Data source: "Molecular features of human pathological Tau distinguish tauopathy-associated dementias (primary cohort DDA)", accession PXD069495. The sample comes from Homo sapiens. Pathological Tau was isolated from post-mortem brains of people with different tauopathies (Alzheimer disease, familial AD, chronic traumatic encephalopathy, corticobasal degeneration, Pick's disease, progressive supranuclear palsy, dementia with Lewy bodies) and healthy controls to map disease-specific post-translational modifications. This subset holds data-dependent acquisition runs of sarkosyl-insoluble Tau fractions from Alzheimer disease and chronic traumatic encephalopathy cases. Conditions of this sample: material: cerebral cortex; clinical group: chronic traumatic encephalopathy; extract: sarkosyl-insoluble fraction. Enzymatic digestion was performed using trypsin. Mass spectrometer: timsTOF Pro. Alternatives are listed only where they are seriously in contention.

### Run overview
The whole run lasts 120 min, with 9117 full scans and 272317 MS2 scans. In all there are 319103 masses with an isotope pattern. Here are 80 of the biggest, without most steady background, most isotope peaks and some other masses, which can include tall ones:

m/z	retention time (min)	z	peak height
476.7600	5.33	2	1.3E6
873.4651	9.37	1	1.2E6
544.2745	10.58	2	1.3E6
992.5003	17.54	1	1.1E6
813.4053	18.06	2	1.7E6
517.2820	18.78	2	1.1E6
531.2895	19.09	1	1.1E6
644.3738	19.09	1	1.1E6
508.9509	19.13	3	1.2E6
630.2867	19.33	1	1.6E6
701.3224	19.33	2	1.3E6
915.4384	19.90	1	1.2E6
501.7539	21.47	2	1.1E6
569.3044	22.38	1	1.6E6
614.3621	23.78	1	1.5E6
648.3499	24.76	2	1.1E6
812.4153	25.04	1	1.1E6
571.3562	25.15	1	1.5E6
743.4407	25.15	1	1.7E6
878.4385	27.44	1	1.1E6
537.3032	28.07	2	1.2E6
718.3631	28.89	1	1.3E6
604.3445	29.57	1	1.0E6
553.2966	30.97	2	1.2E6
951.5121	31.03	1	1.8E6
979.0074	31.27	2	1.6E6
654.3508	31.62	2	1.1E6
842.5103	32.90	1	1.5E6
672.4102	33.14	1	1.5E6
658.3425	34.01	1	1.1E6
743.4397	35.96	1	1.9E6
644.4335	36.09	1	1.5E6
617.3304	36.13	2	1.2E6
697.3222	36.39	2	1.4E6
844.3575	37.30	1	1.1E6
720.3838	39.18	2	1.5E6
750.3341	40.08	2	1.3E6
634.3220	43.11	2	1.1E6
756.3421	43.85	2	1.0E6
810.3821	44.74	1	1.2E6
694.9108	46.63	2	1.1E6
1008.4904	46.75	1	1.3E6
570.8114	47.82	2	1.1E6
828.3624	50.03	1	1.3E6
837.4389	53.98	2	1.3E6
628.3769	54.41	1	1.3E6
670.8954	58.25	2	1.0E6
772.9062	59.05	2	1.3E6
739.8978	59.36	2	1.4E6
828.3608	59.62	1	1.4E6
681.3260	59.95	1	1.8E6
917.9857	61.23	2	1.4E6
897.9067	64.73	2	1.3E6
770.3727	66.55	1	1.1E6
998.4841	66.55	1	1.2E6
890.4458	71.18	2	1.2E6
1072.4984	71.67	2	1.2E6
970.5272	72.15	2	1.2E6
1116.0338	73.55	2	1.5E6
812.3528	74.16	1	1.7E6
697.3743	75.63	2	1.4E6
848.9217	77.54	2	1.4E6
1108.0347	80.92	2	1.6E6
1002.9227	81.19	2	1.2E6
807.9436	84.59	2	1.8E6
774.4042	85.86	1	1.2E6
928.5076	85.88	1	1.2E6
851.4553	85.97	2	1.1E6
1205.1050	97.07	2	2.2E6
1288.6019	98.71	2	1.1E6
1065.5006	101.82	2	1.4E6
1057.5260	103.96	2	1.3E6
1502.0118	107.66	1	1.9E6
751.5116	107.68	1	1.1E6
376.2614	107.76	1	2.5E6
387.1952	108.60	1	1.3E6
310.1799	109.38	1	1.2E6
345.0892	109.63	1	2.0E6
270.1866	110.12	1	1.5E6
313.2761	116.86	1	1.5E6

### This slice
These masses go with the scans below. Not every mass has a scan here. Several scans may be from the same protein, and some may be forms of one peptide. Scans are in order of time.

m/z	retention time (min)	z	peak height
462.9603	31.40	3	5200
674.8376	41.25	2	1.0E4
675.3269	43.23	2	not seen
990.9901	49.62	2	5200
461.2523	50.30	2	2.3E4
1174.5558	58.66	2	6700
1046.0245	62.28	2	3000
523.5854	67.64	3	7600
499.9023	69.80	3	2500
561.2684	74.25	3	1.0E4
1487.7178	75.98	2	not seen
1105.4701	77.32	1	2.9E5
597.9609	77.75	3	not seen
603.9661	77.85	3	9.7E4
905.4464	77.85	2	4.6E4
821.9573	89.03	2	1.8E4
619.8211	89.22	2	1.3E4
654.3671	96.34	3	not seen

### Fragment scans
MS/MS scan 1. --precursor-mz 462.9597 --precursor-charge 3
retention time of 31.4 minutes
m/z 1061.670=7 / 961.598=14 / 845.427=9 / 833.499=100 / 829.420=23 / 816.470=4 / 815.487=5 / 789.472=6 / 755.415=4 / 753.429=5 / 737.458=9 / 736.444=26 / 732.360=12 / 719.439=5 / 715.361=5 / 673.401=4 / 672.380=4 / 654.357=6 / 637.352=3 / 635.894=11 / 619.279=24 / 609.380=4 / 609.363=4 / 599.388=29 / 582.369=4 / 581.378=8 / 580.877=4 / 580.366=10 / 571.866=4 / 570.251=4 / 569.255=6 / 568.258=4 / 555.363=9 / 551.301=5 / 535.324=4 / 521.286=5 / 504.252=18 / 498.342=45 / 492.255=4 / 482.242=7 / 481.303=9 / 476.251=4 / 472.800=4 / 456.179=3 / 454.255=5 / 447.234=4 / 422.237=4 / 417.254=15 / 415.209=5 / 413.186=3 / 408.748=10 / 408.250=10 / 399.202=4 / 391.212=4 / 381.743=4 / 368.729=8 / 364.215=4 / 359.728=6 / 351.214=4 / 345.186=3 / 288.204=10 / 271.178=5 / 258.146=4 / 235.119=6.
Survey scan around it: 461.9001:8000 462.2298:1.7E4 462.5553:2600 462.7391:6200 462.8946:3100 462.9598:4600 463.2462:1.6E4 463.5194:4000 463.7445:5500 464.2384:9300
Putative peptide: VQVVKPHTPLIR (prob. 99%)
Protein: Alpha-ketoglutarate dehydrogenase component 4 (KGD4, P82909)
Matched peaks:
m/z 1061.670=7 <unknown> / 961.598=14 <y8> / 845.427=9 <unknown> / 833.499=100 <y7> / 829.420=23 <unknown> / 816.470=4 <y7-NH3> / 815.487=5 <y7-H2O> / 789.472=6 <unknown> / 755.415=4 <unknown> / 753.429=5 <unknown> / 737.458=9 <unknown> / 736.444=26 <y6> / 732.360=12 <unknown> / 719.439=5 <unknown> / 715.361=5 <unknown> / 673.401=4 <unknown> / 672.380=4 <unknown> / 654.357=6 <unknown> / 637.352=3 <unknown> / 635.894=11 <y11-NH3(2+)> / 619.279=24 <unknown> / 609.380=4 <unknown> / 609.363=4 <unknown> / 599.388=29 <y5> / 582.369=4 <y5-NH3> / 581.378=8 <y5-H2O> / 580.877=4 <unknown> / 580.366=10 <y10(2+)> / 571.866=4 <y10-NH3(2+)> / 570.251=4 <unknown> / 569.255=6 <unknown> / 568.258=4 <unknown> / 555.363=9 <unknown> / 551.301=5 <unknown> / 535.324=4 <unknown> / 521.286=5 <unknown> / 504.252=18 <unknown> / 498.342=45 <y4> / 492.255=4 <unknown> / 482.242=7 <unknown> / 481.303=9 <y8(2+)> / 476.251=4 <unknown> / 472.800=4 <unknown> / 456.179=3 <unknown> / 454.255=5 <unknown> / 447.234=4 <unknown> / 422.237=4 <unknown> / 417.254=15 <y7(2+)> / 415.209=5 <unknown> / 413.186=3 <unknown> / 408.748=10 <y7-H2O(2+) isotope> / 408.250=10 <y7-H2O(2+)> / 399.202=4 <unknown> / 391.212=4 <unknown> / 381.743=4 <unknown> / 368.729=8 <y6(2+)> / 364.215=4 <unknown> / 359.728=6 <y6-H2O(2+)> / 351.214=4 <unknown> / 345.186=3 <unknown> / 288.204=10 <y2> / 271.178=5 <y2-NH3> / 258.146=4 <unknown> / 235.119=6 <internal PH>.

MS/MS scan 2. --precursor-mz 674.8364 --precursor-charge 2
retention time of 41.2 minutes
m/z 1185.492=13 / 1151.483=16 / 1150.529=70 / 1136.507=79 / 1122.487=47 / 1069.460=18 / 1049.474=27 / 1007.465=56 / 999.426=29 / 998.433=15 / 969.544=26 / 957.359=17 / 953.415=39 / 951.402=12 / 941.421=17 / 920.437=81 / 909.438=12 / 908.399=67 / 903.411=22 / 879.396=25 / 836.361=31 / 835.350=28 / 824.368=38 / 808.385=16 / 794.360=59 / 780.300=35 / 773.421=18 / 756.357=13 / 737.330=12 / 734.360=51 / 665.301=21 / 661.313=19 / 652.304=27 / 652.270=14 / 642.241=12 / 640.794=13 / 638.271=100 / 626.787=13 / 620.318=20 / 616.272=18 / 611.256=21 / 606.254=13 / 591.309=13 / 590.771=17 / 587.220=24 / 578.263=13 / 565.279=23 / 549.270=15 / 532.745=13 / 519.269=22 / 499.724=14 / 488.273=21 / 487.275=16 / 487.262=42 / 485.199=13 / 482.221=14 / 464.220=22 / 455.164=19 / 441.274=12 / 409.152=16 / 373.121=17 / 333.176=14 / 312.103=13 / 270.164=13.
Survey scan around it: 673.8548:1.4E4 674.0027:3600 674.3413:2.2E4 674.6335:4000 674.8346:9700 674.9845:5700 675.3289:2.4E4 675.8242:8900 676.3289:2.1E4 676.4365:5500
Putative peptide: IVEVNGVC(+71.04)MEGK (prob. 99%)
Protein: Na(+)/H(+) exchange regulatory cofactor NHE-RF1 (NHERF1, O14745)
Matched peaks:
m/z 1185.492=13 <unknown> / 1151.483=16 <unknown> / 1150.529=70 <unknown> / 1136.507=79 <y10> / 1122.487=47 <unknown> / 1069.460=18 <unknown> / 1049.474=27 <unknown> / 1007.465=56 <y9> / 999.426=29 <unknown> / 998.433=15 <unknown> / 969.544=26 <unknown> / 957.359=17 <unknown> / 953.415=39 <unknown> / 951.402=12 <unknown> / 941.421=17 <unknown> / 920.437=81 <unknown> / 909.438=12 <unknown> / 908.399=67 <y8> / 903.411=22 <unknown> / 879.396=25 <unknown> / 836.361=31 <unknown> / 835.350=28 <unknown> / 824.368=38 <unknown> / 808.385=16 <unknown> / 794.360=59 <y7> / 780.300=35 <unknown> / 773.421=18 <unknown> / 756.357=13 <unknown> / 737.330=12 <y6> / 734.360=51 <unknown> / 665.301=21 <unknown> / 661.313=19 <unknown> / 652.304=27 <unknown> / 652.270=14 <unknown> / 642.241=12 <unknown> / 640.794=13 <unknown> / 638.271=100 <y5> / 626.787=13 <unknown> / 620.318=20 <unknown> / 616.272=18 <unknown> / 611.256=21 <unknown> / 606.254=13 <unknown> / 591.309=13 <unknown> / 590.771=17 <unknown> / 587.220=24 <unknown> / 578.263=13 <unknown> / 565.279=23 <unknown> / 549.270=15 <unknown> / 532.745=13 <unknown> / 519.269=22 <unknown> / 499.724=14 <unknown> / 488.273=21 <unknown> / 487.275=16 <unknown> / 487.262=42 <unknown> / 485.199=13 <unknown> / 482.221=14 <unknown> / 464.220=22 <y4> / 455.164=19 <unknown> / 441.274=12 <b4> / 409.152=16 <unknown> / 373.121=17 <unknown> / 333.176=14 <y3> / 312.103=13 <unknown> / 270.164=13 <unknown>.

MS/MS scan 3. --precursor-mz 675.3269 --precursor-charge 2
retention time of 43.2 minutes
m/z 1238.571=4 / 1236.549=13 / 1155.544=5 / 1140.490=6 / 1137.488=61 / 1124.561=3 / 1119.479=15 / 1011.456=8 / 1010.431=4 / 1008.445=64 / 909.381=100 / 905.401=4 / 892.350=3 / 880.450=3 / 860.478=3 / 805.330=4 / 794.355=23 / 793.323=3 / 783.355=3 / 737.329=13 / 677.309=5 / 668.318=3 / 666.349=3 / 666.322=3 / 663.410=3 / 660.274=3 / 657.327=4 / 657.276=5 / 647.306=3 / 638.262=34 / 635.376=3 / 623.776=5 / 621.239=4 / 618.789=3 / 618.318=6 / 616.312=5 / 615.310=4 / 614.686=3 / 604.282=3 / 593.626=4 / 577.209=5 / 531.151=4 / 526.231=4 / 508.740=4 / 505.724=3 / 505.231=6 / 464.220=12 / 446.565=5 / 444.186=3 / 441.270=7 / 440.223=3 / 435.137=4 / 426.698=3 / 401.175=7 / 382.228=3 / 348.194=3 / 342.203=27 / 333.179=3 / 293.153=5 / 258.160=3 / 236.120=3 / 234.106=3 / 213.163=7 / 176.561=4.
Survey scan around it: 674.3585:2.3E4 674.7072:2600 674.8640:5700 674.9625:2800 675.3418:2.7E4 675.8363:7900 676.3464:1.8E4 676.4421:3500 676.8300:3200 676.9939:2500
Against scan 2, the neutral mass is about 0.98 Da heavier. Shared peaks include that scan's b4, y3, y4, y5, y6 and y7. Shifted by that mass: that scan's y8 to 909.381, y9 to 1008.445, y10 to 1137.488.
Putative peptide: IVEVN(+0.98)GVC(+71.04)MEGK (prob. 99%)
Protein: Na(+)/H(+) exchange regulatory cofactor NHE-RF1 (NHERF1, O14745)
Matched peaks:
m/z 1238.571=4 <unknown> / 1236.549=13 <y11> / 1155.544=5 <unknown> / 1140.490=6 <unknown> / 1137.488=61 <y10> / 1124.561=3 <unknown> / 1119.479=15 <y10-H2O> / 1011.456=8 <unknown> / 1010.431=4 <unknown> / 1008.445=64 <y9> / 909.381=100 <y8> / 905.401=4 <unknown> / 892.350=3 <y8-NH3> / 880.450=3 <unknown> / 860.478=3 <unknown> / 805.330=4 <unknown> / 794.355=23 <y7> / 793.323=3 <unknown> / 783.355=3 <unknown> / 737.329=13 <y6> / 677.309=5 <unknown> / 668.318=3 <unknown> / 666.349=3 <unknown> / 666.322=3 <precursor-H2O(2+)> / 663.410=3 <unknown> / 660.274=3 <unknown> / 657.327=4 <unknown> / 657.276=5 <unknown> / 647.306=3 <unknown> / 638.262=34 <y5> / 635.376=3 <unknown> / 623.776=5 <unknown> / 621.239=4 <y5-NH3> / 618.789=3 <y11(2+)> / 618.318=6 <unknown> / 616.312=5 <unknown> / 615.310=4 <unknown> / 614.686=3 <unknown> / 604.282=3 <unknown> / 593.626=4 <unknown> / 577.209=5 <unknown> / 531.151=4 <unknown> / 526.231=4 <unknown> / 508.740=4 <unknown> / 505.724=3 <unknown> / 505.231=6 <unknown> / 464.220=12 <y4> / 446.565=5 <unknown> / 444.186=3 <unknown> / 441.270=7 <b4> / 440.223=3 <unknown> / 435.137=4 <internal C(+71.04)ME> / 426.698=3 <unknown> / 401.175=7 <unknown> / 382.228=3 <unknown> / 348.194=3 <unknown> / 342.203=27 <b3> / 333.179=3 <y3> / 293.153=5 <unknown> / 258.160=3 <unknown> / 236.120=3 <unknown> / 234.106=3 <unknown> / 213.163=7 <b2> / 176.561=4 <unknown>.

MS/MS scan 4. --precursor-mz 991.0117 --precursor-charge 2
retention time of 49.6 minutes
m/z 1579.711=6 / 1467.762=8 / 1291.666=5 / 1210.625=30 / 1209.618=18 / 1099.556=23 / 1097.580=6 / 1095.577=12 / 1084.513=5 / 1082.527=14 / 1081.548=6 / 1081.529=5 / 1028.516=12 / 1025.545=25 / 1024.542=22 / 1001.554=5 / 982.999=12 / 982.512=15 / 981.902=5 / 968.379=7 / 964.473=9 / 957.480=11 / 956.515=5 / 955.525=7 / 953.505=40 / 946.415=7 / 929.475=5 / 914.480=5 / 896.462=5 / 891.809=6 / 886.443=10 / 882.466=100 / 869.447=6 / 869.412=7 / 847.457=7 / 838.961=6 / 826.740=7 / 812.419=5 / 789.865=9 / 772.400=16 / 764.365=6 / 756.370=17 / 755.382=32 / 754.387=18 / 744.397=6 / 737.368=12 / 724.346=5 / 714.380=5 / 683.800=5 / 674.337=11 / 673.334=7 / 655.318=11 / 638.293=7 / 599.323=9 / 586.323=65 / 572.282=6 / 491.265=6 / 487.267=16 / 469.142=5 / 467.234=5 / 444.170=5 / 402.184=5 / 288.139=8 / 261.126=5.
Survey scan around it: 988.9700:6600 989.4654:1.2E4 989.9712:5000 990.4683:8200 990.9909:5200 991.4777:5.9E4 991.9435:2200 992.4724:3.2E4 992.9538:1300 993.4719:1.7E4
Putative peptide: WTNLGTVNAAAPAQPSTGPK (prob. 98%)
Protein: Amyloid beta A4 precursor protein-binding family B member 1-interacting protein (APBB1IP, Q7Z5R6)
Matched peaks:
m/z 1579.711=6 <unknown> / 1467.762=8 <unknown> / 1291.666=5 <y14-NH3> / 1210.625=30 <unknown> / 1209.618=18 <y13> / 1099.556=23 <b11> / 1097.580=6 <unknown> / 1095.577=12 <y12> / 1084.513=5 <unknown> / 1082.527=14 <b11-NH3> / 1081.548=6 <b11-H2O> / 1081.529=5 <unknown> / 1028.516=12 <b10> / 1025.545=25 <y11 isotope> / 1024.542=22 <y11> / 1001.554=5 <unknown> / 982.999=12 <unknown> / 982.512=15 <unknown> / 981.902=5 <unknown> / 968.379=7 <unknown> / 964.473=9 <unknown> / 957.480=11 <b9> / 956.515=5 <unknown> / 955.525=7 <unknown> / 953.505=40 <y10> / 946.415=7 <unknown> / 929.475=5 <unknown> / 914.480=5 <unknown> / 896.462=5 <unknown> / 891.809=6 <unknown> / 886.443=10 <b8> / 882.466=100 <y9> / 869.447=6 <unknown> / 869.412=7 <b8-NH3> / 847.457=7 <y18(2+)> / 838.961=6 <unknown> / 826.740=7 <unknown> / 812.419=5 <unknown> / 789.865=9 <unknown> / 772.400=16 <b7> / 764.365=6 <unknown> / 756.370=17 <unknown> / 755.382=32 <b7-NH3> / 754.387=18 <b7-H2O> / 744.397=6 <unknown> / 737.368=12 <unknown> / 724.346=5 <unknown> / 714.380=5 <y7> / 683.800=5 <unknown> / 674.337=11 <unknown> / 673.334=7 <b6> / 655.318=11 <b6-H2O> / 638.293=7 <unknown> / 599.323=9 <unknown> / 586.323=65 <y6> / 572.282=6 <b5> / 491.265=6 <unknown> / 487.267=16 <unknown> / 469.142=5 <unknown> / 467.234=5 <unknown> / 444.170=5 <unknown> / 402.184=5 <unknown> / 288.139=8 <b2> / 261.126=5 <unknown>.

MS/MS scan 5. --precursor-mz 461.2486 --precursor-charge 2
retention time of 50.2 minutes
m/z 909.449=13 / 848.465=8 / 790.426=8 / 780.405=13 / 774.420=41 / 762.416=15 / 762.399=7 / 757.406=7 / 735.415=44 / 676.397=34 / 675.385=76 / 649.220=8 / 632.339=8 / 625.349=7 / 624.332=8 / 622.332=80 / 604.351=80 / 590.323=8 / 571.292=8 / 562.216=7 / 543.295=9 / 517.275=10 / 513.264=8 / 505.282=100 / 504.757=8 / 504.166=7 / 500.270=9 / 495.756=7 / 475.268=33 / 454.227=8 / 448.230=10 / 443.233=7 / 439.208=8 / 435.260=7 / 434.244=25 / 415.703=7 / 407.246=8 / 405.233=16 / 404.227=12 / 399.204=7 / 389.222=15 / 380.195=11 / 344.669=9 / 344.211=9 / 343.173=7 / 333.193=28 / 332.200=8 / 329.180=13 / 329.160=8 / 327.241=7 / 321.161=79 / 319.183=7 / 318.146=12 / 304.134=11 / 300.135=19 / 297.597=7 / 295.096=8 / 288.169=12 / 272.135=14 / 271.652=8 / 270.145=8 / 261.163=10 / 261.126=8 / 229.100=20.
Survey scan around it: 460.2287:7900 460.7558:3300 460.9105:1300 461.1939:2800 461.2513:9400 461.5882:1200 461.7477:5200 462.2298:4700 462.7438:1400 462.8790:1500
Putative peptide: FIADGKDR (prob. 55%)
Protein: Titin (TTN, Q8WZ42), if the peptide is right
Matched peaks:
m/z 909.449=13 <unknown> / 848.465=8 <unknown> / 790.426=8 <unknown> / 780.405=13 <unknown> / 774.420=41 <y7> / 762.416=15 <unknown> / 762.399=7 <unknown> / 757.406=7 <unknown> / 735.415=44 <unknown> / 676.397=34 <unknown> / 675.385=76 <unknown> / 649.220=8 <unknown> / 632.339=8 <b6> / 625.349=7 <unknown> / 624.332=8 <unknown> / 622.332=80 <unknown> / 604.351=80 <a6> / 590.323=8 <unknown> / 571.292=8 <unknown> / 562.216=7 <unknown> / 543.295=9 <unknown> / 517.275=10 <unknown> / 513.264=8 <unknown> / 505.282=100 <unknown> / 504.757=8 <unknown> / 504.166=7 <unknown> / 500.270=9 <unknown> / 495.756=7 <unknown> / 475.268=33 <y4> / 454.227=8 <unknown> / 448.230=10 <unknown> / 443.233=7 <unknown> / 439.208=8 <unknown> / 435.260=7 <unknown> / 434.244=25 <unknown> / 415.703=7 <unknown> / 407.246=8 <unknown> / 405.233=16 <unknown> / 404.227=12 <unknown> / 399.204=7 <unknown> / 389.222=15 <unknown> / 380.195=11 <unknown> / 344.669=9 <unknown> / 344.211=9 <unknown> / 343.173=7 <unknown> / 333.193=28 <unknown> / 332.200=8 <b3> / 329.180=13 <unknown> / 329.160=8 <unknown> / 327.241=7 <unknown> / 321.161=79 <unknown> / 319.183=7 <unknown> / 318.146=12 <unknown> / 304.134=11 <unknown> / 300.135=19 <unknown> / 297.597=7 <unknown> / 295.096=8 <unknown> / 288.169=12 <unknown> / 272.135=14 <y2-H2O> / 271.652=8 <unknown> / 270.145=8 <unknown> / 261.163=10 <b2> / 261.126=8 <unknown> / 229.100=20 <unknown>.

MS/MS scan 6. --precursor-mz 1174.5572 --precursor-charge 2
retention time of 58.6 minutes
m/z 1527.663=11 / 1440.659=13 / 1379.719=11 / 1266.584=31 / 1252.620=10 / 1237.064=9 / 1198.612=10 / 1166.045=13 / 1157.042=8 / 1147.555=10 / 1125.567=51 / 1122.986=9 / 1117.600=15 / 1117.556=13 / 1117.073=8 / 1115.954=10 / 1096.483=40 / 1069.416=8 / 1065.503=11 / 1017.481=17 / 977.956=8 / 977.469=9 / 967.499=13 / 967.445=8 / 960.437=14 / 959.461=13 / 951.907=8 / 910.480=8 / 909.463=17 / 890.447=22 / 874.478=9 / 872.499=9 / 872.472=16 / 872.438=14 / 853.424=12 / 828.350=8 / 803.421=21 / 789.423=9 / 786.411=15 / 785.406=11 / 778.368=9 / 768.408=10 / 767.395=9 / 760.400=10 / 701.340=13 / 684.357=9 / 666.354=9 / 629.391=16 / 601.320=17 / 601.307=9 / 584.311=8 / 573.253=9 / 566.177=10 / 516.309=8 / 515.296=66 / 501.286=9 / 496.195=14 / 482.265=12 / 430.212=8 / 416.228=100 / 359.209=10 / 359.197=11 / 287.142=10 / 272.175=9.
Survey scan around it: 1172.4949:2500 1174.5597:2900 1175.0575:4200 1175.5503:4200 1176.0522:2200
Putative peptide: unknown

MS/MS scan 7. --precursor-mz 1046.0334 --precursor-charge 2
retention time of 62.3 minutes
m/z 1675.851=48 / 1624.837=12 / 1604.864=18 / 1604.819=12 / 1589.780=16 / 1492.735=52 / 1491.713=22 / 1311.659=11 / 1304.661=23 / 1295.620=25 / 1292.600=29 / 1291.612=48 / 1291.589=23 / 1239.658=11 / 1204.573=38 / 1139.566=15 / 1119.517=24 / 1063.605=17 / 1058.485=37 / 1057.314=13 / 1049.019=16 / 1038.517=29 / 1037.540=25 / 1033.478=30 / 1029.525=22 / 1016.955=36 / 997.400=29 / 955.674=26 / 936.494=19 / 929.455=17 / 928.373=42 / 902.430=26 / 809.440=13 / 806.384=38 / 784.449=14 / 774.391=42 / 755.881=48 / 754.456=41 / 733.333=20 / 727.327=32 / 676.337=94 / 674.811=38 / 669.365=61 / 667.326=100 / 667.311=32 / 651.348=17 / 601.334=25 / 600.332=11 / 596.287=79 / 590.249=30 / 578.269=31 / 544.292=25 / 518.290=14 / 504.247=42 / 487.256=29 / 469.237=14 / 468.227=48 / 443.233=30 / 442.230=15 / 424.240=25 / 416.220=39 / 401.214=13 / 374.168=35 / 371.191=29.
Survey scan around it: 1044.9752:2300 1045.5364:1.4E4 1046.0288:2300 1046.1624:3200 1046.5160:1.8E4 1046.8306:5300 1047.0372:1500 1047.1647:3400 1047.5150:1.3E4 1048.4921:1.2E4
Putative peptide: ISNTAISISDHTALAQFC(+71.04)K (prob. 99%)
Protein: Trifunctional purine biosynthetic protein adenosine-3 (GART, P22102)
Matched peaks:
m/z 1675.851=48 <y15> / 1624.837=12 <unknown> / 1604.864=18 <unknown> / 1604.819=12 <y14> / 1589.780=16 <unknown> / 1492.735=52 <unknown> / 1491.713=22 <y13> / 1311.659=11 <b13> / 1304.661=23 <unknown> / 1295.620=25 <unknown> / 1292.600=29 <unknown> / 1291.612=48 <y11> / 1291.589=23 <unknown> / 1239.658=11 <unknown> / 1204.573=38 <y10> / 1139.566=15 <b11> / 1119.517=24 <unknown> / 1063.605=17 <unknown> / 1058.485=37 <unknown> / 1057.314=13 <unknown> / 1049.019=16 <unknown> / 1038.517=29 <unknown> / 1037.540=25 <unknown> / 1033.478=30 <unknown> / 1029.525=22 <unknown> / 1016.955=36 <unknown> / 997.400=29 <unknown> / 955.674=26 <unknown> / 936.494=19 <unknown> / 929.455=17 <unknown> / 928.373=42 <unknown> / 902.430=26 <unknown> / 809.440=13 <unknown> / 806.384=38 <unknown> / 784.449=14 <unknown> / 774.391=42 <unknown> / 755.881=48 <unknown> / 754.456=41 <unknown> / 733.333=20 <unknown> / 727.327=32 <unknown> / 676.337=94 <unknown> / 674.811=38 <unknown> / 669.365=61 <b7-H2O> / 667.326=100 <y5> / 667.311=32 <unknown> / 651.348=17 <unknown> / 601.334=25 <unknown> / 600.332=11 <b6> / 596.287=79 <y4> / 590.249=30 <unknown> / 578.269=31 <unknown> / 544.292=25 <unknown> / 518.290=14 <unknown> / 504.247=42 <unknown> / 487.256=29 <b5> / 469.237=14 <b5-H2O> / 468.227=48 <y3> / 443.233=30 <unknown> / 442.230=15 <unknown> / 424.240=25 <unknown> / 416.220=39 <b4> / 401.214=13 <unknown> / 374.168=35 <internal SNTA> / 371.191=29 <unknown>.

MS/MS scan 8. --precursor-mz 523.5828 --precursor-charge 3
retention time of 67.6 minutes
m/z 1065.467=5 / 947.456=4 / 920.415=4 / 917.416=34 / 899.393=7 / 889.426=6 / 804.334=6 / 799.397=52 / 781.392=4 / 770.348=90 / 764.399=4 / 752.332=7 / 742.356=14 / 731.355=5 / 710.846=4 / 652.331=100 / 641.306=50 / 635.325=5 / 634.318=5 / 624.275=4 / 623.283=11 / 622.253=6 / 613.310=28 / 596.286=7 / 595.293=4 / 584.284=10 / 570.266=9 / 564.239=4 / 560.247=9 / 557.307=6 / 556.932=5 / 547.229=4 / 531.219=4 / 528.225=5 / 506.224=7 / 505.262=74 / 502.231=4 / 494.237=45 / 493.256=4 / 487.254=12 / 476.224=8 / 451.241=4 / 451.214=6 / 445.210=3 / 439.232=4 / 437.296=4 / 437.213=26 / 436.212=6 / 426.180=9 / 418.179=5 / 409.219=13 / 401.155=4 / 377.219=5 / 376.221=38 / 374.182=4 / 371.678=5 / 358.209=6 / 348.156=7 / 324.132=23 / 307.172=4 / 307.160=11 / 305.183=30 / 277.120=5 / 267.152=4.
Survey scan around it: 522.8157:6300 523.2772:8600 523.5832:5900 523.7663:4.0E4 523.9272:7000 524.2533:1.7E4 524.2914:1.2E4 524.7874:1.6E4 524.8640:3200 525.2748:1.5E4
Putative peptide: ADHLGFEFFEASAK (prob. 99%)
Protein: Ras-related protein Rab-3A (RAB3A, P20336)
Matched peaks:
m/z 1065.467=5 <unknown> / 947.456=4 <unknown> / 920.415=4 <unknown> / 917.416=34 <b8> / 899.393=7 <unknown> / 889.426=6 <a8> / 804.334=6 <unknown> / 799.397=52 <y7> / 781.392=4 <y7-H2O> / 770.348=90 <b7> / 764.399=4 <unknown> / 752.332=7 <b7-H2O> / 742.356=14 <a7> / 731.355=5 <unknown> / 710.846=4 <unknown> / 652.331=100 <y6> / 641.306=50 <b6> / 635.325=5 <unknown> / 634.318=5 <y6-H2O> / 624.275=4 <unknown> / 623.283=11 <unknown> / 622.253=6 <unknown> / 613.310=28 <a6> / 596.286=7 <unknown> / 595.293=4 <unknown> / 584.284=10 <unknown> / 570.266=9 <unknown> / 564.239=4 <unknown> / 560.247=9 <unknown> / 557.307=6 <unknown> / 556.932=5 <unknown> / 547.229=4 <unknown> / 531.219=4 <unknown> / 528.225=5 <unknown> / 506.224=7 <unknown> / 505.262=74 <y5> / 502.231=4 <unknown> / 494.237=45 <b5> / 493.256=4 <unknown> / 487.254=12 <y5-H2O> / 476.224=8 <b5-H2O> / 451.241=4 <unknown> / 451.214=6 <unknown> / 445.210=3 <unknown> / 439.232=4 <unknown> / 437.296=4 <unknown> / 437.213=26 <b4> / 436.212=6 <unknown> / 426.180=9 <unknown> / 418.179=5 <unknown> / 409.219=13 <a4> / 401.155=4 <unknown> / 377.219=5 <unknown> / 376.221=38 <y4> / 374.182=4 <unknown> / 371.678=5 <unknown> / 358.209=6 <y4-H2O> / 348.156=7 <internal FEA> / 324.132=23 <b3> / 307.172=4 <unknown> / 307.160=11 <unknown> / 305.183=30 <y3> / 277.120=5 <internal FE> / 267.152=4 <unknown>.

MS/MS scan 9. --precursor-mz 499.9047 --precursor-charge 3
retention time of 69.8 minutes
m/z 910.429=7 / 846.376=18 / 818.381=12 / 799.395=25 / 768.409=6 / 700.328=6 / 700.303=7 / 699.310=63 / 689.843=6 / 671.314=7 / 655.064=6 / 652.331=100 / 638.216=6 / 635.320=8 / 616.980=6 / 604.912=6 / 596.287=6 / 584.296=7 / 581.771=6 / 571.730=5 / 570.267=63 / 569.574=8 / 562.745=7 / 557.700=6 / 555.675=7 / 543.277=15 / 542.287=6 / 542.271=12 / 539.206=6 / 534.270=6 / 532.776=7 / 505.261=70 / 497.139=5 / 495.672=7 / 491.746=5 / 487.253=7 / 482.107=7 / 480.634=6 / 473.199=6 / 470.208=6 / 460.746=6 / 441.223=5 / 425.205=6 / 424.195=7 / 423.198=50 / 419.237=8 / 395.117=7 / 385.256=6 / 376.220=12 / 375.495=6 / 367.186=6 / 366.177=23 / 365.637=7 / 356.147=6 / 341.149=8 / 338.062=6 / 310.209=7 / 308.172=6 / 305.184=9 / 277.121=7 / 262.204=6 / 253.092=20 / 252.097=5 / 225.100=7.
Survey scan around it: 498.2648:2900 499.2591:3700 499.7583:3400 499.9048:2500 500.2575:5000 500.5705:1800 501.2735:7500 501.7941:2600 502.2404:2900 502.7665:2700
Compared with scan 8, the neutral mass is about 71.03 Da lighter. Shared peaks include scan 8's y3, y4, y5, y6 and y7. Shifted by that mass: that scan's b3 to 253.092 (b2 here), b4 to 366.177 (b3 here), b5 to 423.198 (b4 here), b6 to 570.267 (b5 here), b7 to 699.310 (b6 here).
Putative peptide: DHLGFEFFEASAK (prob. 99%)
Protein: Ras-related protein Rab-3A (RAB3A, P20336)
Matched peaks:
m/z 910.429=7 <y8-H2O> / 846.376=18 <b7> / 818.381=12 <a7> / 799.395=25 <y7> / 768.409=6 <unknown> / 700.328=6 <unknown> / 700.303=7 <unknown> / 699.310=63 <b6> / 689.843=6 <unknown> / 671.314=7 <a6> / 655.064=6 <unknown> / 652.331=100 <y6> / 638.216=6 <unknown> / 635.320=8 <unknown> / 616.980=6 <unknown> / 604.912=6 <unknown> / 596.287=6 <unknown> / 584.296=7 <unknown> / 581.771=6 <unknown> / 571.730=5 <unknown> / 570.267=63 <b5> / 569.574=8 <unknown> / 562.745=7 <unknown> / 557.700=6 <unknown> / 555.675=7 <unknown> / 543.277=15 <unknown> / 542.287=6 <unknown> / 542.271=12 <a5> / 539.206=6 <unknown> / 534.270=6 <unknown> / 532.776=7 <unknown> / 505.261=70 <y5> / 497.139=5 <unknown> / 495.672=7 <unknown> / 491.746=5 <unknown> / 487.253=7 <y5-H2O> / 482.107=7 <unknown> / 480.634=6 <unknown> / 473.199=6 <unknown> / 470.208=6 <unknown> / 460.746=6 <unknown> / 441.223=5 <unknown> / 425.205=6 <unknown> / 424.195=7 <unknown> / 423.198=50 <b4> / 419.237=8 <unknown> / 395.117=7 <unknown> / 385.256=6 <unknown> / 376.220=12 <y4> / 375.495=6 <unknown> / 367.186=6 <unknown> / 366.177=23 <b3> / 365.637=7 <unknown> / 356.147=6 <unknown> / 341.149=8 <b6-H2O(2+)> / 338.062=6 <unknown> / 310.209=7 <unknown> / 308.172=6 <internal HLG> / 305.184=9 <y3> / 277.121=7 <unknown> / 262.204=6 <unknown> / 253.092=20 <b2> / 252.097=5 <unknown> / 225.100=7 <a2>.

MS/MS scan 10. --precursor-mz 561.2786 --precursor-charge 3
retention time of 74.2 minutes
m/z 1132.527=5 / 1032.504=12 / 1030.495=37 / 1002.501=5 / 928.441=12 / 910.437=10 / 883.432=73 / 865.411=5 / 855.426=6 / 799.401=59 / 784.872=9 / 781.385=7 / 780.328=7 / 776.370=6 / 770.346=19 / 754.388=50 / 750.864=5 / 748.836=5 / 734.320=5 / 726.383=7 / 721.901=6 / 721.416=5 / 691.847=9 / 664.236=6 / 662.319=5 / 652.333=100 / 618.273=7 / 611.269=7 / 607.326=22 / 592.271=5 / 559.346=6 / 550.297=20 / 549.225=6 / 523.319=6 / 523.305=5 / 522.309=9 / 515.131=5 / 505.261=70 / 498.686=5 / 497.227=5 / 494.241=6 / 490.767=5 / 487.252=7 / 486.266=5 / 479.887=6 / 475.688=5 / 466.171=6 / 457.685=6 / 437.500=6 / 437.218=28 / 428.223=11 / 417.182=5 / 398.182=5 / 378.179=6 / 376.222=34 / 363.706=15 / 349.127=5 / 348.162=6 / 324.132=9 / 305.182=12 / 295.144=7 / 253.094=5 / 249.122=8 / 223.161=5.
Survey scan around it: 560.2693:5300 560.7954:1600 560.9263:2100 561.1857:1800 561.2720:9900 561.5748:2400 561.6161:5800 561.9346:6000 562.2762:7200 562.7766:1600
Against scan 8, the neutral mass is about 113.09 Da heavier. Shared peaks include scan 8's y3, y4, y5, y6 and y7. Moved by the same mass: that scan's b3 to 437.218 (b4 here), b4 to 550.297 (b5 here), b5 to 607.326 (b6 here), b6 to 754.388 (b7 here), b7 to 883.432 (b8 here).
Putative peptide: LADHLGFEFFEASAK (prob. 99%)
Protein: Ras-related protein Rab-3A (RAB3A, P20336)
Matched peaks:
m/z 1132.527=5 <y10> / 1032.504=12 <unknown> / 1030.495=37 <b9> / 1002.501=5 <a9> / 928.441=12 <y8> / 910.437=10 <y8-H2O> / 883.432=73 <b8> / 865.411=5 <b8-H2O> / 855.426=6 <unknown> / 799.401=59 <y7> / 784.872=9 <y14(2+)> / 781.385=7 <y7-H2O> / 780.328=7 <unknown> / 776.370=6 <y14-NH3(2+)> / 770.346=19 <unknown> / 754.388=50 <b7> / 750.864=5 <unknown> / 748.836=5 <unknown> / 734.320=5 <unknown> / 726.383=7 <unknown> / 721.901=6 <unknown> / 721.416=5 <unknown> / 691.847=9 <y12(2+)> / 664.236=6 <unknown> / 662.319=5 <unknown> / 652.333=100 <y6> / 618.273=7 <unknown> / 611.269=7 <unknown> / 607.326=22 <b6> / 592.271=5 <unknown> / 559.346=6 <unknown> / 550.297=20 <b5> / 549.225=6 <unknown> / 523.319=6 <unknown> / 523.305=5 <unknown> / 522.309=9 <unknown> / 515.131=5 <unknown> / 505.261=70 <y5> / 498.686=5 <unknown> / 497.227=5 <unknown> / 494.241=6 <unknown> / 490.767=5 <unknown> / 487.252=7 <y5-H2O> / 486.266=5 <unknown> / 479.887=6 <unknown> / 475.688=5 <unknown> / 466.171=6 <unknown> / 457.685=6 <unknown> / 437.500=6 <unknown> / 437.218=28 <b4> / 428.223=11 <unknown> / 417.182=5 <unknown> / 398.182=5 <unknown> / 378.179=6 <unknown> / 376.222=34 <y4> / 363.706=15 <unknown> / 349.127=5 <unknown> / 348.162=6 <unknown> / 324.132=9 <internal ADH> / 305.182=12 <y3> / 295.144=7 <internal FF> / 253.094=5 <internal DH> / 249.122=8 <unknown> / 223.161=5 <unknown>.

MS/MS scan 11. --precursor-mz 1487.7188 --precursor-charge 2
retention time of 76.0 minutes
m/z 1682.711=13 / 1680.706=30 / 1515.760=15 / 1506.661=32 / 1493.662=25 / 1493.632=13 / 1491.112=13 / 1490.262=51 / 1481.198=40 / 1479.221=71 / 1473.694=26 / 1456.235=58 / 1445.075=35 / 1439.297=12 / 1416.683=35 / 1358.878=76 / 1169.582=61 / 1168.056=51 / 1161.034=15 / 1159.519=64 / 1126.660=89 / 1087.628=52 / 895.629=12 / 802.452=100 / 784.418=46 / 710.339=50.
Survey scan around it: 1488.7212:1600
Putative peptide: LLEGDGGPNTGGM(+15.99)GAYC(+71.04)PAPQVSNDLLLK (prob. 60%)
Protein: Trifunctional purine biosynthetic protein adenosine-3 (GART, P22102), if the peptide is right
Matched peaks:
m/z 1682.711=13 <unknown> / 1680.706=30 <b17> / 1515.760=15 <unknown> / 1506.661=32 <b16> / 1493.662=25 <unknown> / 1493.632=13 <unknown> / 1491.112=13 <unknown> / 1490.262=51 <unknown> / 1481.198=40 <unknown> / 1479.221=71 <precursor-NH3(2+)> / 1473.694=26 <unknown> / 1456.235=58 <unknown> / 1445.075=35 <unknown> / 1439.297=12 <unknown> / 1416.683=35 <unknown> / 1358.878=76 <unknown> / 1169.582=61 <unknown> / 1168.056=51 <unknown> / 1161.034=15 <unknown> / 1159.519=64 <unknown> / 1126.660=89 <y10> / 1087.628=52 <unknown> / 895.629=12 <unknown> / 802.452=100 <y7> / 784.418=46 <unknown> / 710.339=50 <unknown>.

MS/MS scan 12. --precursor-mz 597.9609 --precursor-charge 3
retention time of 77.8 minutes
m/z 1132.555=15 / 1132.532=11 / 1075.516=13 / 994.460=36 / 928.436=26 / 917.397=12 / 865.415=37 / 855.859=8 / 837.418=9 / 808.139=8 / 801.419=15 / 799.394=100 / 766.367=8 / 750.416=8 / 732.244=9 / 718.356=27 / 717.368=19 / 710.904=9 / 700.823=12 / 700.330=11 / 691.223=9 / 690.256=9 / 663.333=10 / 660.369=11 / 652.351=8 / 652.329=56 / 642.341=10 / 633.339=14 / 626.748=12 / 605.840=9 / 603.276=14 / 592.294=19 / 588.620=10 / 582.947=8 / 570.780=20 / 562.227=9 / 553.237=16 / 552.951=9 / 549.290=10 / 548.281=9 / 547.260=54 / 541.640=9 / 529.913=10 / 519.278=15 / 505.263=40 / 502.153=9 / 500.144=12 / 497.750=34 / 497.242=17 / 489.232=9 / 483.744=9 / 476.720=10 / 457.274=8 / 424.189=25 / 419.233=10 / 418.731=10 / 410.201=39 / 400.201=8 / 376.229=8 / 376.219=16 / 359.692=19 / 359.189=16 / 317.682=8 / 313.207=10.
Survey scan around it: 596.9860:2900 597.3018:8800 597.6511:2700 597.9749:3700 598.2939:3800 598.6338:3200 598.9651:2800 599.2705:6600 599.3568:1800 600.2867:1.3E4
Relative to scan 10, the neutral mass is about 110.05 Da heavier. Shared peaks include scan 10's y4, y5, y6, y7, y8 and y10. Moved by the same mass: that scan's b4 to 547.260 (b5 here), b6 to 717.368 (b7 here).
Putative peptide: QLAD(-18.01)HLGFEFFEASAK (prob. 80%)
Protein: Ras-related protein Rab-3A (RAB3A, P20336), if the peptide is right
Matched peaks:
m/z 1132.555=15 <unknown> / 1132.532=11 <y10> / 1075.516=13 <y9> / 994.460=36 <unknown> / 928.436=26 <y8> / 917.397=12 <unknown> / 865.415=37 <unknown> / 855.859=8 <unknown> / 837.418=9 <unknown> / 808.139=8 <unknown> / 801.419=15 <unknown> / 799.394=100 <y7> / 766.367=8 <unknown> / 750.416=8 <unknown> / 732.244=9 <unknown> / 718.356=27 <unknown> / 717.368=19 <b7> / 710.904=9 <unknown> / 700.823=12 <unknown> / 700.330=11 <b7-NH3> / 691.223=9 <unknown> / 690.256=9 <unknown> / 663.333=10 <unknown> / 660.369=11 <unknown> / 652.351=8 <unknown> / 652.329=56 <y6> / 642.341=10 <b6-H2O> / 633.339=14 <unknown> / 626.748=12 <unknown> / 605.840=9 <unknown> / 603.276=14 <unknown> / 592.294=19 <precursor-NH3(3+)> / 588.620=10 <unknown> / 582.947=8 <unknown> / 570.780=20 <b10(2+)> / 562.227=9 <unknown> / 553.237=16 <unknown> / 552.951=9 <unknown> / 549.290=10 <unknown> / 548.281=9 <unknown> / 547.260=54 <b5> / 541.640=9 <unknown> / 529.913=10 <unknown> / 519.278=15 <unknown> / 505.263=40 <y5> / 502.153=9 <unknown> / 500.144=12 <unknown> / 497.750=34 <unknown> / 497.242=17 <b9(2+)> / 489.232=9 <unknown> / 483.744=9 <unknown> / 476.720=10 <unknown> / 457.274=8 <unknown> / 424.189=25 <internal FEF> / 419.233=10 <unknown> / 418.731=10 <unknown> / 410.201=39 <b4> / 400.201=8 <y7(2+)> / 376.229=8 <unknown> / 376.219=16 <y4> / 359.692=19 <unknown> / 359.189=16 <b7(2+)> / 317.682=8 <unknown> / 313.207=10 <unknown>.

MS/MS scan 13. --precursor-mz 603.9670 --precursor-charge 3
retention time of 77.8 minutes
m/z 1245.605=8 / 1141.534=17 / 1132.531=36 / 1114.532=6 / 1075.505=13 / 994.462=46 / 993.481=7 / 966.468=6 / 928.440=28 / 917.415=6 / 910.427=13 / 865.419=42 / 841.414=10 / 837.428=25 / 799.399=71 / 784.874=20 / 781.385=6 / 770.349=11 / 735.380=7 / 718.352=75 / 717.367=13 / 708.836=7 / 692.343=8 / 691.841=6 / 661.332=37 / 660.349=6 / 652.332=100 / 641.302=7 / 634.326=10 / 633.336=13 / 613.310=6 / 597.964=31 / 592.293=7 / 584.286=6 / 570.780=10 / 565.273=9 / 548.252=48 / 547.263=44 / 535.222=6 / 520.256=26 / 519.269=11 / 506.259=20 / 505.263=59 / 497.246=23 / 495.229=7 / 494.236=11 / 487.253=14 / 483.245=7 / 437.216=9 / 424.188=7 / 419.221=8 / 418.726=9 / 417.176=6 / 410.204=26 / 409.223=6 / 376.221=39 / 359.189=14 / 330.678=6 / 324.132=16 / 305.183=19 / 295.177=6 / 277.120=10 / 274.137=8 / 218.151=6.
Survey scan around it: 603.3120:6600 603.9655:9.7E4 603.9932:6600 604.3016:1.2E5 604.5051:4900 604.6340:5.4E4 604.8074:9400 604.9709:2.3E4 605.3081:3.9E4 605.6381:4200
Compared with scan 10, the neutral mass is about 128.07 Da heavier. The peaks in common include that scan's y4, y5, y6, y7, y8, y10, y12(2+) and y14(2+). Moved by the same mass: that scan's b4 to 565.273 (b5 here), b6 to 735.380 (b7 here).
Putative peptide: QLADHLGFEFFEASAK (prob. 99%)
Protein: Ras-related protein Rab-3A (RAB3A, P20336)
Matched peaks:
m/z 1245.605=8 <y11> / 1141.534=17 <b10-NH3> / 1132.531=36 <y10> / 1114.532=6 <y10-H2O> / 1075.505=13 <y9> / 994.462=46 <b9-NH3> / 993.481=7 <b9-H2O> / 966.468=6 <unknown> / 928.440=28 <y8> / 917.415=6 <unknown> / 910.427=13 <y8-H2O> / 865.419=42 <b8-NH3> / 841.414=10 <y15(2+)> / 837.428=25 <unknown> / 799.399=71 <y7> / 784.874=20 <y14(2+)> / 781.385=6 <y7-H2O> / 770.349=11 <unknown> / 735.380=7 <b7> / 718.352=75 <b7-NH3> / 717.367=13 <b7-H2O> / 708.836=7 <b12-H2O(2+)> / 692.343=8 <y12(2+) isotope> / 691.841=6 <y12(2+)> / 661.332=37 <b6-NH3> / 660.349=6 <b6-H2O> / 652.332=100 <y6> / 641.302=7 <unknown> / 634.326=10 <y6-H2O> / 633.336=13 <unknown> / 613.310=6 <unknown> / 597.964=31 <precursor-H2O(3+)> / 592.293=7 <unknown> / 584.286=6 <unknown> / 570.780=10 <b10-H2O(2+)> / 565.273=9 <b5> / 548.252=48 <b5-NH3> / 547.263=44 <b5-H2O> / 535.222=6 <unknown> / 520.256=26 <unknown> / 519.269=11 <unknown> / 506.259=20 <unknown> / 505.263=59 <y5> / 497.246=23 <b9-H2O(2+)> / 495.229=7 <unknown> / 494.236=11 <unknown> / 487.253=14 <y5-H2O> / 483.245=7 <unknown> / 437.216=9 <internal LADH> / 424.188=7 <internal FEF> / 419.221=8 <unknown> / 418.726=9 <unknown> / 417.176=6 <unknown> / 410.204=26 <b4-H2O> / 409.223=6 <unknown> / 376.221=39 <y4> / 359.189=14 <y4-NH3> / 330.678=6 <b6-H2O(2+)> / 324.132=16 <internal ADH> / 305.183=19 <y3> / 295.177=6 <b3-H2O> / 277.120=10 <internal FE> / 274.137=8 <b5-H2O(2+)> / 218.151=6 <y2>.

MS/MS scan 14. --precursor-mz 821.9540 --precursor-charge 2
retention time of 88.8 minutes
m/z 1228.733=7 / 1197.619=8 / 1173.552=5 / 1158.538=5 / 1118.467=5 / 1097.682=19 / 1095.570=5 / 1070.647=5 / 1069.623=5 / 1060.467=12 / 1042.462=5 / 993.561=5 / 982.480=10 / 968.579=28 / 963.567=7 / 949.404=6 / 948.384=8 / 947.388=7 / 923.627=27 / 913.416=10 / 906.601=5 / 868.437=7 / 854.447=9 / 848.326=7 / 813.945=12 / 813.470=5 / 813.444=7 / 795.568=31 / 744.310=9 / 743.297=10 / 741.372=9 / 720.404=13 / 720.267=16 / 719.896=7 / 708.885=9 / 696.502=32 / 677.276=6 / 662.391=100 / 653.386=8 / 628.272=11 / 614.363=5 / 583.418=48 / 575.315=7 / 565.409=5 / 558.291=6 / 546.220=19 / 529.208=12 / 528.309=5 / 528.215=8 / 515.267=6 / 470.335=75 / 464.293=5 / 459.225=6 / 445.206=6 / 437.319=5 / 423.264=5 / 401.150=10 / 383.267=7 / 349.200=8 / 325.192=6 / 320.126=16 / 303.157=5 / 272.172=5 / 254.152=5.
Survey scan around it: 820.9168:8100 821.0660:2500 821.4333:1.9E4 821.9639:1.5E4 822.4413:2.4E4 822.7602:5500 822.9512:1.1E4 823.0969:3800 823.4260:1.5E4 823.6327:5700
Putative peptide: FGDPEC(+71.04)QVILPLLK (prob. 99%)
Protein: Trifunctional purine biosynthetic protein adenosine-3 (GART, P22102)
Matched peaks:
m/z 1228.733=7 <unknown> / 1197.619=8 <unknown> / 1173.552=5 <b10> / 1158.538=5 <unknown> / 1118.467=5 <unknown> / 1097.682=19 <y9> / 1095.570=5 <unknown> / 1070.647=5 <unknown> / 1069.623=5 <unknown> / 1060.467=12 <b9> / 1042.462=5 <b9-H2O> / 993.561=5 <unknown> / 982.480=10 <unknown> / 968.579=28 <unknown> / 963.567=7 <unknown> / 949.404=6 <unknown> / 948.384=8 <b8 isotope> / 947.388=7 <b8> / 923.627=27 <y8> / 913.416=10 <unknown> / 906.601=5 <y8-NH3> / 868.437=7 <unknown> / 854.447=9 <unknown> / 848.326=7 <b7> / 813.945=12 <precursor-NH3(2+) isotope> / 813.470=5 <unknown> / 813.444=7 <precursor-NH3(2+)> / 795.568=31 <y7> / 744.310=9 <unknown> / 743.297=10 <unknown> / 741.372=9 <unknown> / 720.404=13 <unknown> / 720.267=16 <b6> / 719.896=7 <y12(2+)> / 708.885=9 <unknown> / 696.502=32 <y6> / 677.276=6 <unknown> / 662.391=100 <y11(2+)> / 653.386=8 <y11-H2O(2+)> / 628.272=11 <internal PEC(+71.04)QV> / 614.363=5 <unknown> / 583.418=48 <y5> / 575.315=7 <unknown> / 565.409=5 <unknown> / 558.291=6 <unknown> / 546.220=19 <b5> / 529.208=12 <internal PEC(+71.04)Q> / 528.309=5 <unknown> / 528.215=8 <b5-H2O> / 515.267=6 <internal C(+71.04)QVI> / 470.335=75 <y4> / 464.293=5 <unknown> / 459.225=6 <unknown> / 445.206=6 <unknown> / 437.319=5 <unknown> / 423.264=5 <unknown> / 401.150=10 <internal PEC(+71.04)> / 383.267=7 <unknown> / 349.200=8 <unknown> / 325.192=6 <unknown> / 320.126=16 <b3> / 303.157=5 <unknown> / 272.172=5 <unknown> / 254.152=5 <unknown>.

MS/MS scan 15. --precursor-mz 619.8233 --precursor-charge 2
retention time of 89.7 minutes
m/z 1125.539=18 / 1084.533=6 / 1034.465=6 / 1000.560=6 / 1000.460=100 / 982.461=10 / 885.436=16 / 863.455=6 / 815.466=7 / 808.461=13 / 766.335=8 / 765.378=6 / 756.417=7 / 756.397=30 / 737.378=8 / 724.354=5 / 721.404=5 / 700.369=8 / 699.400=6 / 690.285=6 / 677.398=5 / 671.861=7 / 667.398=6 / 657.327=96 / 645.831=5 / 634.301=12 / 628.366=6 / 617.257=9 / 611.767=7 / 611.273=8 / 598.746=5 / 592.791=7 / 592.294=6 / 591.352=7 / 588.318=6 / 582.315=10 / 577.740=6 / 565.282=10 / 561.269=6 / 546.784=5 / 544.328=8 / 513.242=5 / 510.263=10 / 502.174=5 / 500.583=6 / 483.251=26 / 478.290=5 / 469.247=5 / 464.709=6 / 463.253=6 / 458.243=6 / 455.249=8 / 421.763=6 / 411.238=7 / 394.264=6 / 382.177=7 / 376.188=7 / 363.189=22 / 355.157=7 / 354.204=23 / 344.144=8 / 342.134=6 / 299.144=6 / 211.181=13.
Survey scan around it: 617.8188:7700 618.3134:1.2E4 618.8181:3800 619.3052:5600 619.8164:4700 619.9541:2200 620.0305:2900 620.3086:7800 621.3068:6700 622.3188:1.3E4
Putative peptide: no reliable match

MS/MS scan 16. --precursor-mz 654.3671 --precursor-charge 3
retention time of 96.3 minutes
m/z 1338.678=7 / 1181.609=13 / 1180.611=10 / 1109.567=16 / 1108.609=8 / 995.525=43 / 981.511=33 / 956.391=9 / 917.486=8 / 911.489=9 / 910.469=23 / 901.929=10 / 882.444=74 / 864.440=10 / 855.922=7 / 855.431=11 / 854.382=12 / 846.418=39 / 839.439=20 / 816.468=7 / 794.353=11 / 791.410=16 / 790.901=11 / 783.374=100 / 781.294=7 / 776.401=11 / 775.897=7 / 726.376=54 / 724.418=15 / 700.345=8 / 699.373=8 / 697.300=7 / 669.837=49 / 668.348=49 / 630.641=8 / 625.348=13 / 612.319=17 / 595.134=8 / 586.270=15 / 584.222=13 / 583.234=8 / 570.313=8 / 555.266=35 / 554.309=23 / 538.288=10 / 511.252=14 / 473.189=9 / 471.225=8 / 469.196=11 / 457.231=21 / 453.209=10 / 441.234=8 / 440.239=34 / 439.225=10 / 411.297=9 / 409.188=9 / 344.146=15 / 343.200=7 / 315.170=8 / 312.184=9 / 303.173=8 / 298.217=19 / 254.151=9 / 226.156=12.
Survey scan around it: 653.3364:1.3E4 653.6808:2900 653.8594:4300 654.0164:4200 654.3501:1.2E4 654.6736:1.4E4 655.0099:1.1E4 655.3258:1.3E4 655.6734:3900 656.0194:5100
Putative peptide: ALLLVGDVAQAADVAIEHR (prob. 99%)
Protein: Vacuolar protein sorting-associated protein 16 homolog (VPS16, Q9H269)
Matched peaks:
m/z 1338.678=7 <unknown> / 1181.609=13 <y11 isotope> / 1180.611=10 <y11> / 1109.567=16 <y10> / 1108.609=8 <unknown> / 995.525=43 <unknown> / 981.511=33 <y9> / 956.391=9 <unknown> / 917.486=8 <unknown> / 911.489=9 <unknown> / 910.469=23 <y8> / 901.929=10 <unknown> / 882.444=74 <unknown> / 864.440=10 <unknown> / 855.922=7 <unknown> / 855.431=11 <unknown> / 854.382=12 <unknown> / 846.418=39 <unknown> / 839.439=20 <y7> / 816.468=7 <unknown> / 794.353=11 <unknown> / 791.410=16 <unknown> / 790.901=11 <unknown> / 783.374=100 <unknown> / 781.294=7 <unknown> / 776.401=11 <y15(2+) isotope> / 775.897=7 <y15(2+)> / 726.376=54 <y14(2+)> / 724.418=15 <y6> / 700.345=8 <unknown> / 699.373=8 <unknown> / 697.300=7 <unknown> / 669.837=49 <unknown> / 668.348=49 <unknown> / 630.641=8 <unknown> / 625.348=13 <y5> / 612.319=17 <unknown> / 595.134=8 <unknown> / 586.270=15 <unknown> / 584.222=13 <unknown> / 583.234=8 <unknown> / 570.313=8 <unknown> / 555.266=35 <unknown> / 554.309=23 <y4> / 538.288=10 <unknown> / 511.252=14 <unknown> / 473.189=9 <unknown> / 471.225=8 <unknown> / 469.196=11 <unknown> / 457.231=21 <unknown> / 453.209=10 <unknown> / 441.234=8 <unknown> / 440.239=34 <unknown> / 439.225=10 <unknown> / 411.297=9 <b4> / 409.188=9 <unknown> / 344.146=15 <unknown> / 343.200=7 <unknown> / 315.170=8 <unknown> / 312.184=9 <y2> / 303.173=8 <unknown> / 298.217=19 <b3> / 254.151=9 <unknown> / 226.156=12 <unknown>.

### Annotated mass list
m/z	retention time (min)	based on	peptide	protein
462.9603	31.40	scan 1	VQVVKPHTPLIR	KGD4
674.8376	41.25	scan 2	IVEVNGVC(+71.04)MEGK	NHERF1
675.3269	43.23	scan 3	IVEVN(+0.98)GVC(+71.04)MEGK	NHERF1
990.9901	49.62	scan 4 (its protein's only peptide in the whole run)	WTNLGTVNAAAPAQPSTGPK	APBB1IP (rests on one peptide)
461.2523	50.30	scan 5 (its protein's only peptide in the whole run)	FIADGKDR (uncertain)	TTN, if the peptide is right (rests on one peptide)
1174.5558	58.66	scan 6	unknown	-
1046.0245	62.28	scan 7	ISNTAISISDHTALAQFC(+71.04)K	GART
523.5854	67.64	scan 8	ADHLGFEFFEASAK	RAB3A
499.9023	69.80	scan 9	DHLGFEFFEASAK	RAB3A
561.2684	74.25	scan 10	LADHLGFEFFEASAK	RAB3A
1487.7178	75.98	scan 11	LLEGDGGPNTGGM(+15.99)GAYC(+71.04)PAPQVSNDLLLK (uncertain)	GART, if the peptide is right
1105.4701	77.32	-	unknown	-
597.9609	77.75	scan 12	QLAD(-18.01)HLGFEFFEASAK (uncertain)	RAB3A, if the peptide is right
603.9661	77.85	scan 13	QLADHLGFEFFEASAK	RAB3A
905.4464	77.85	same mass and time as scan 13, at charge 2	QLADHLGFEFFEASAK	RAB3A
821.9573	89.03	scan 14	FGDPEC(+71.04)QVILPLLK	GART
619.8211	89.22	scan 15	unknown	-
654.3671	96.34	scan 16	ALLLVGDVAQAADVAIEHR	VPS16

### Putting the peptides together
- Scans 7 and 14: 2 peptides of Trifunctional purine biosynthetic protein adenosine-3 (GART, P22102). These scans cover residues 45-63 and 293-306 of its 1010 residues. Scan 11 may belong here too.
- Scans 8, 9, 10 and 13: 4 peptides of Ras-related protein Rab-3A (RAB3A, P20336). These scans cover residues 152-167 of its 220 residues. Scan 12 may belong here too.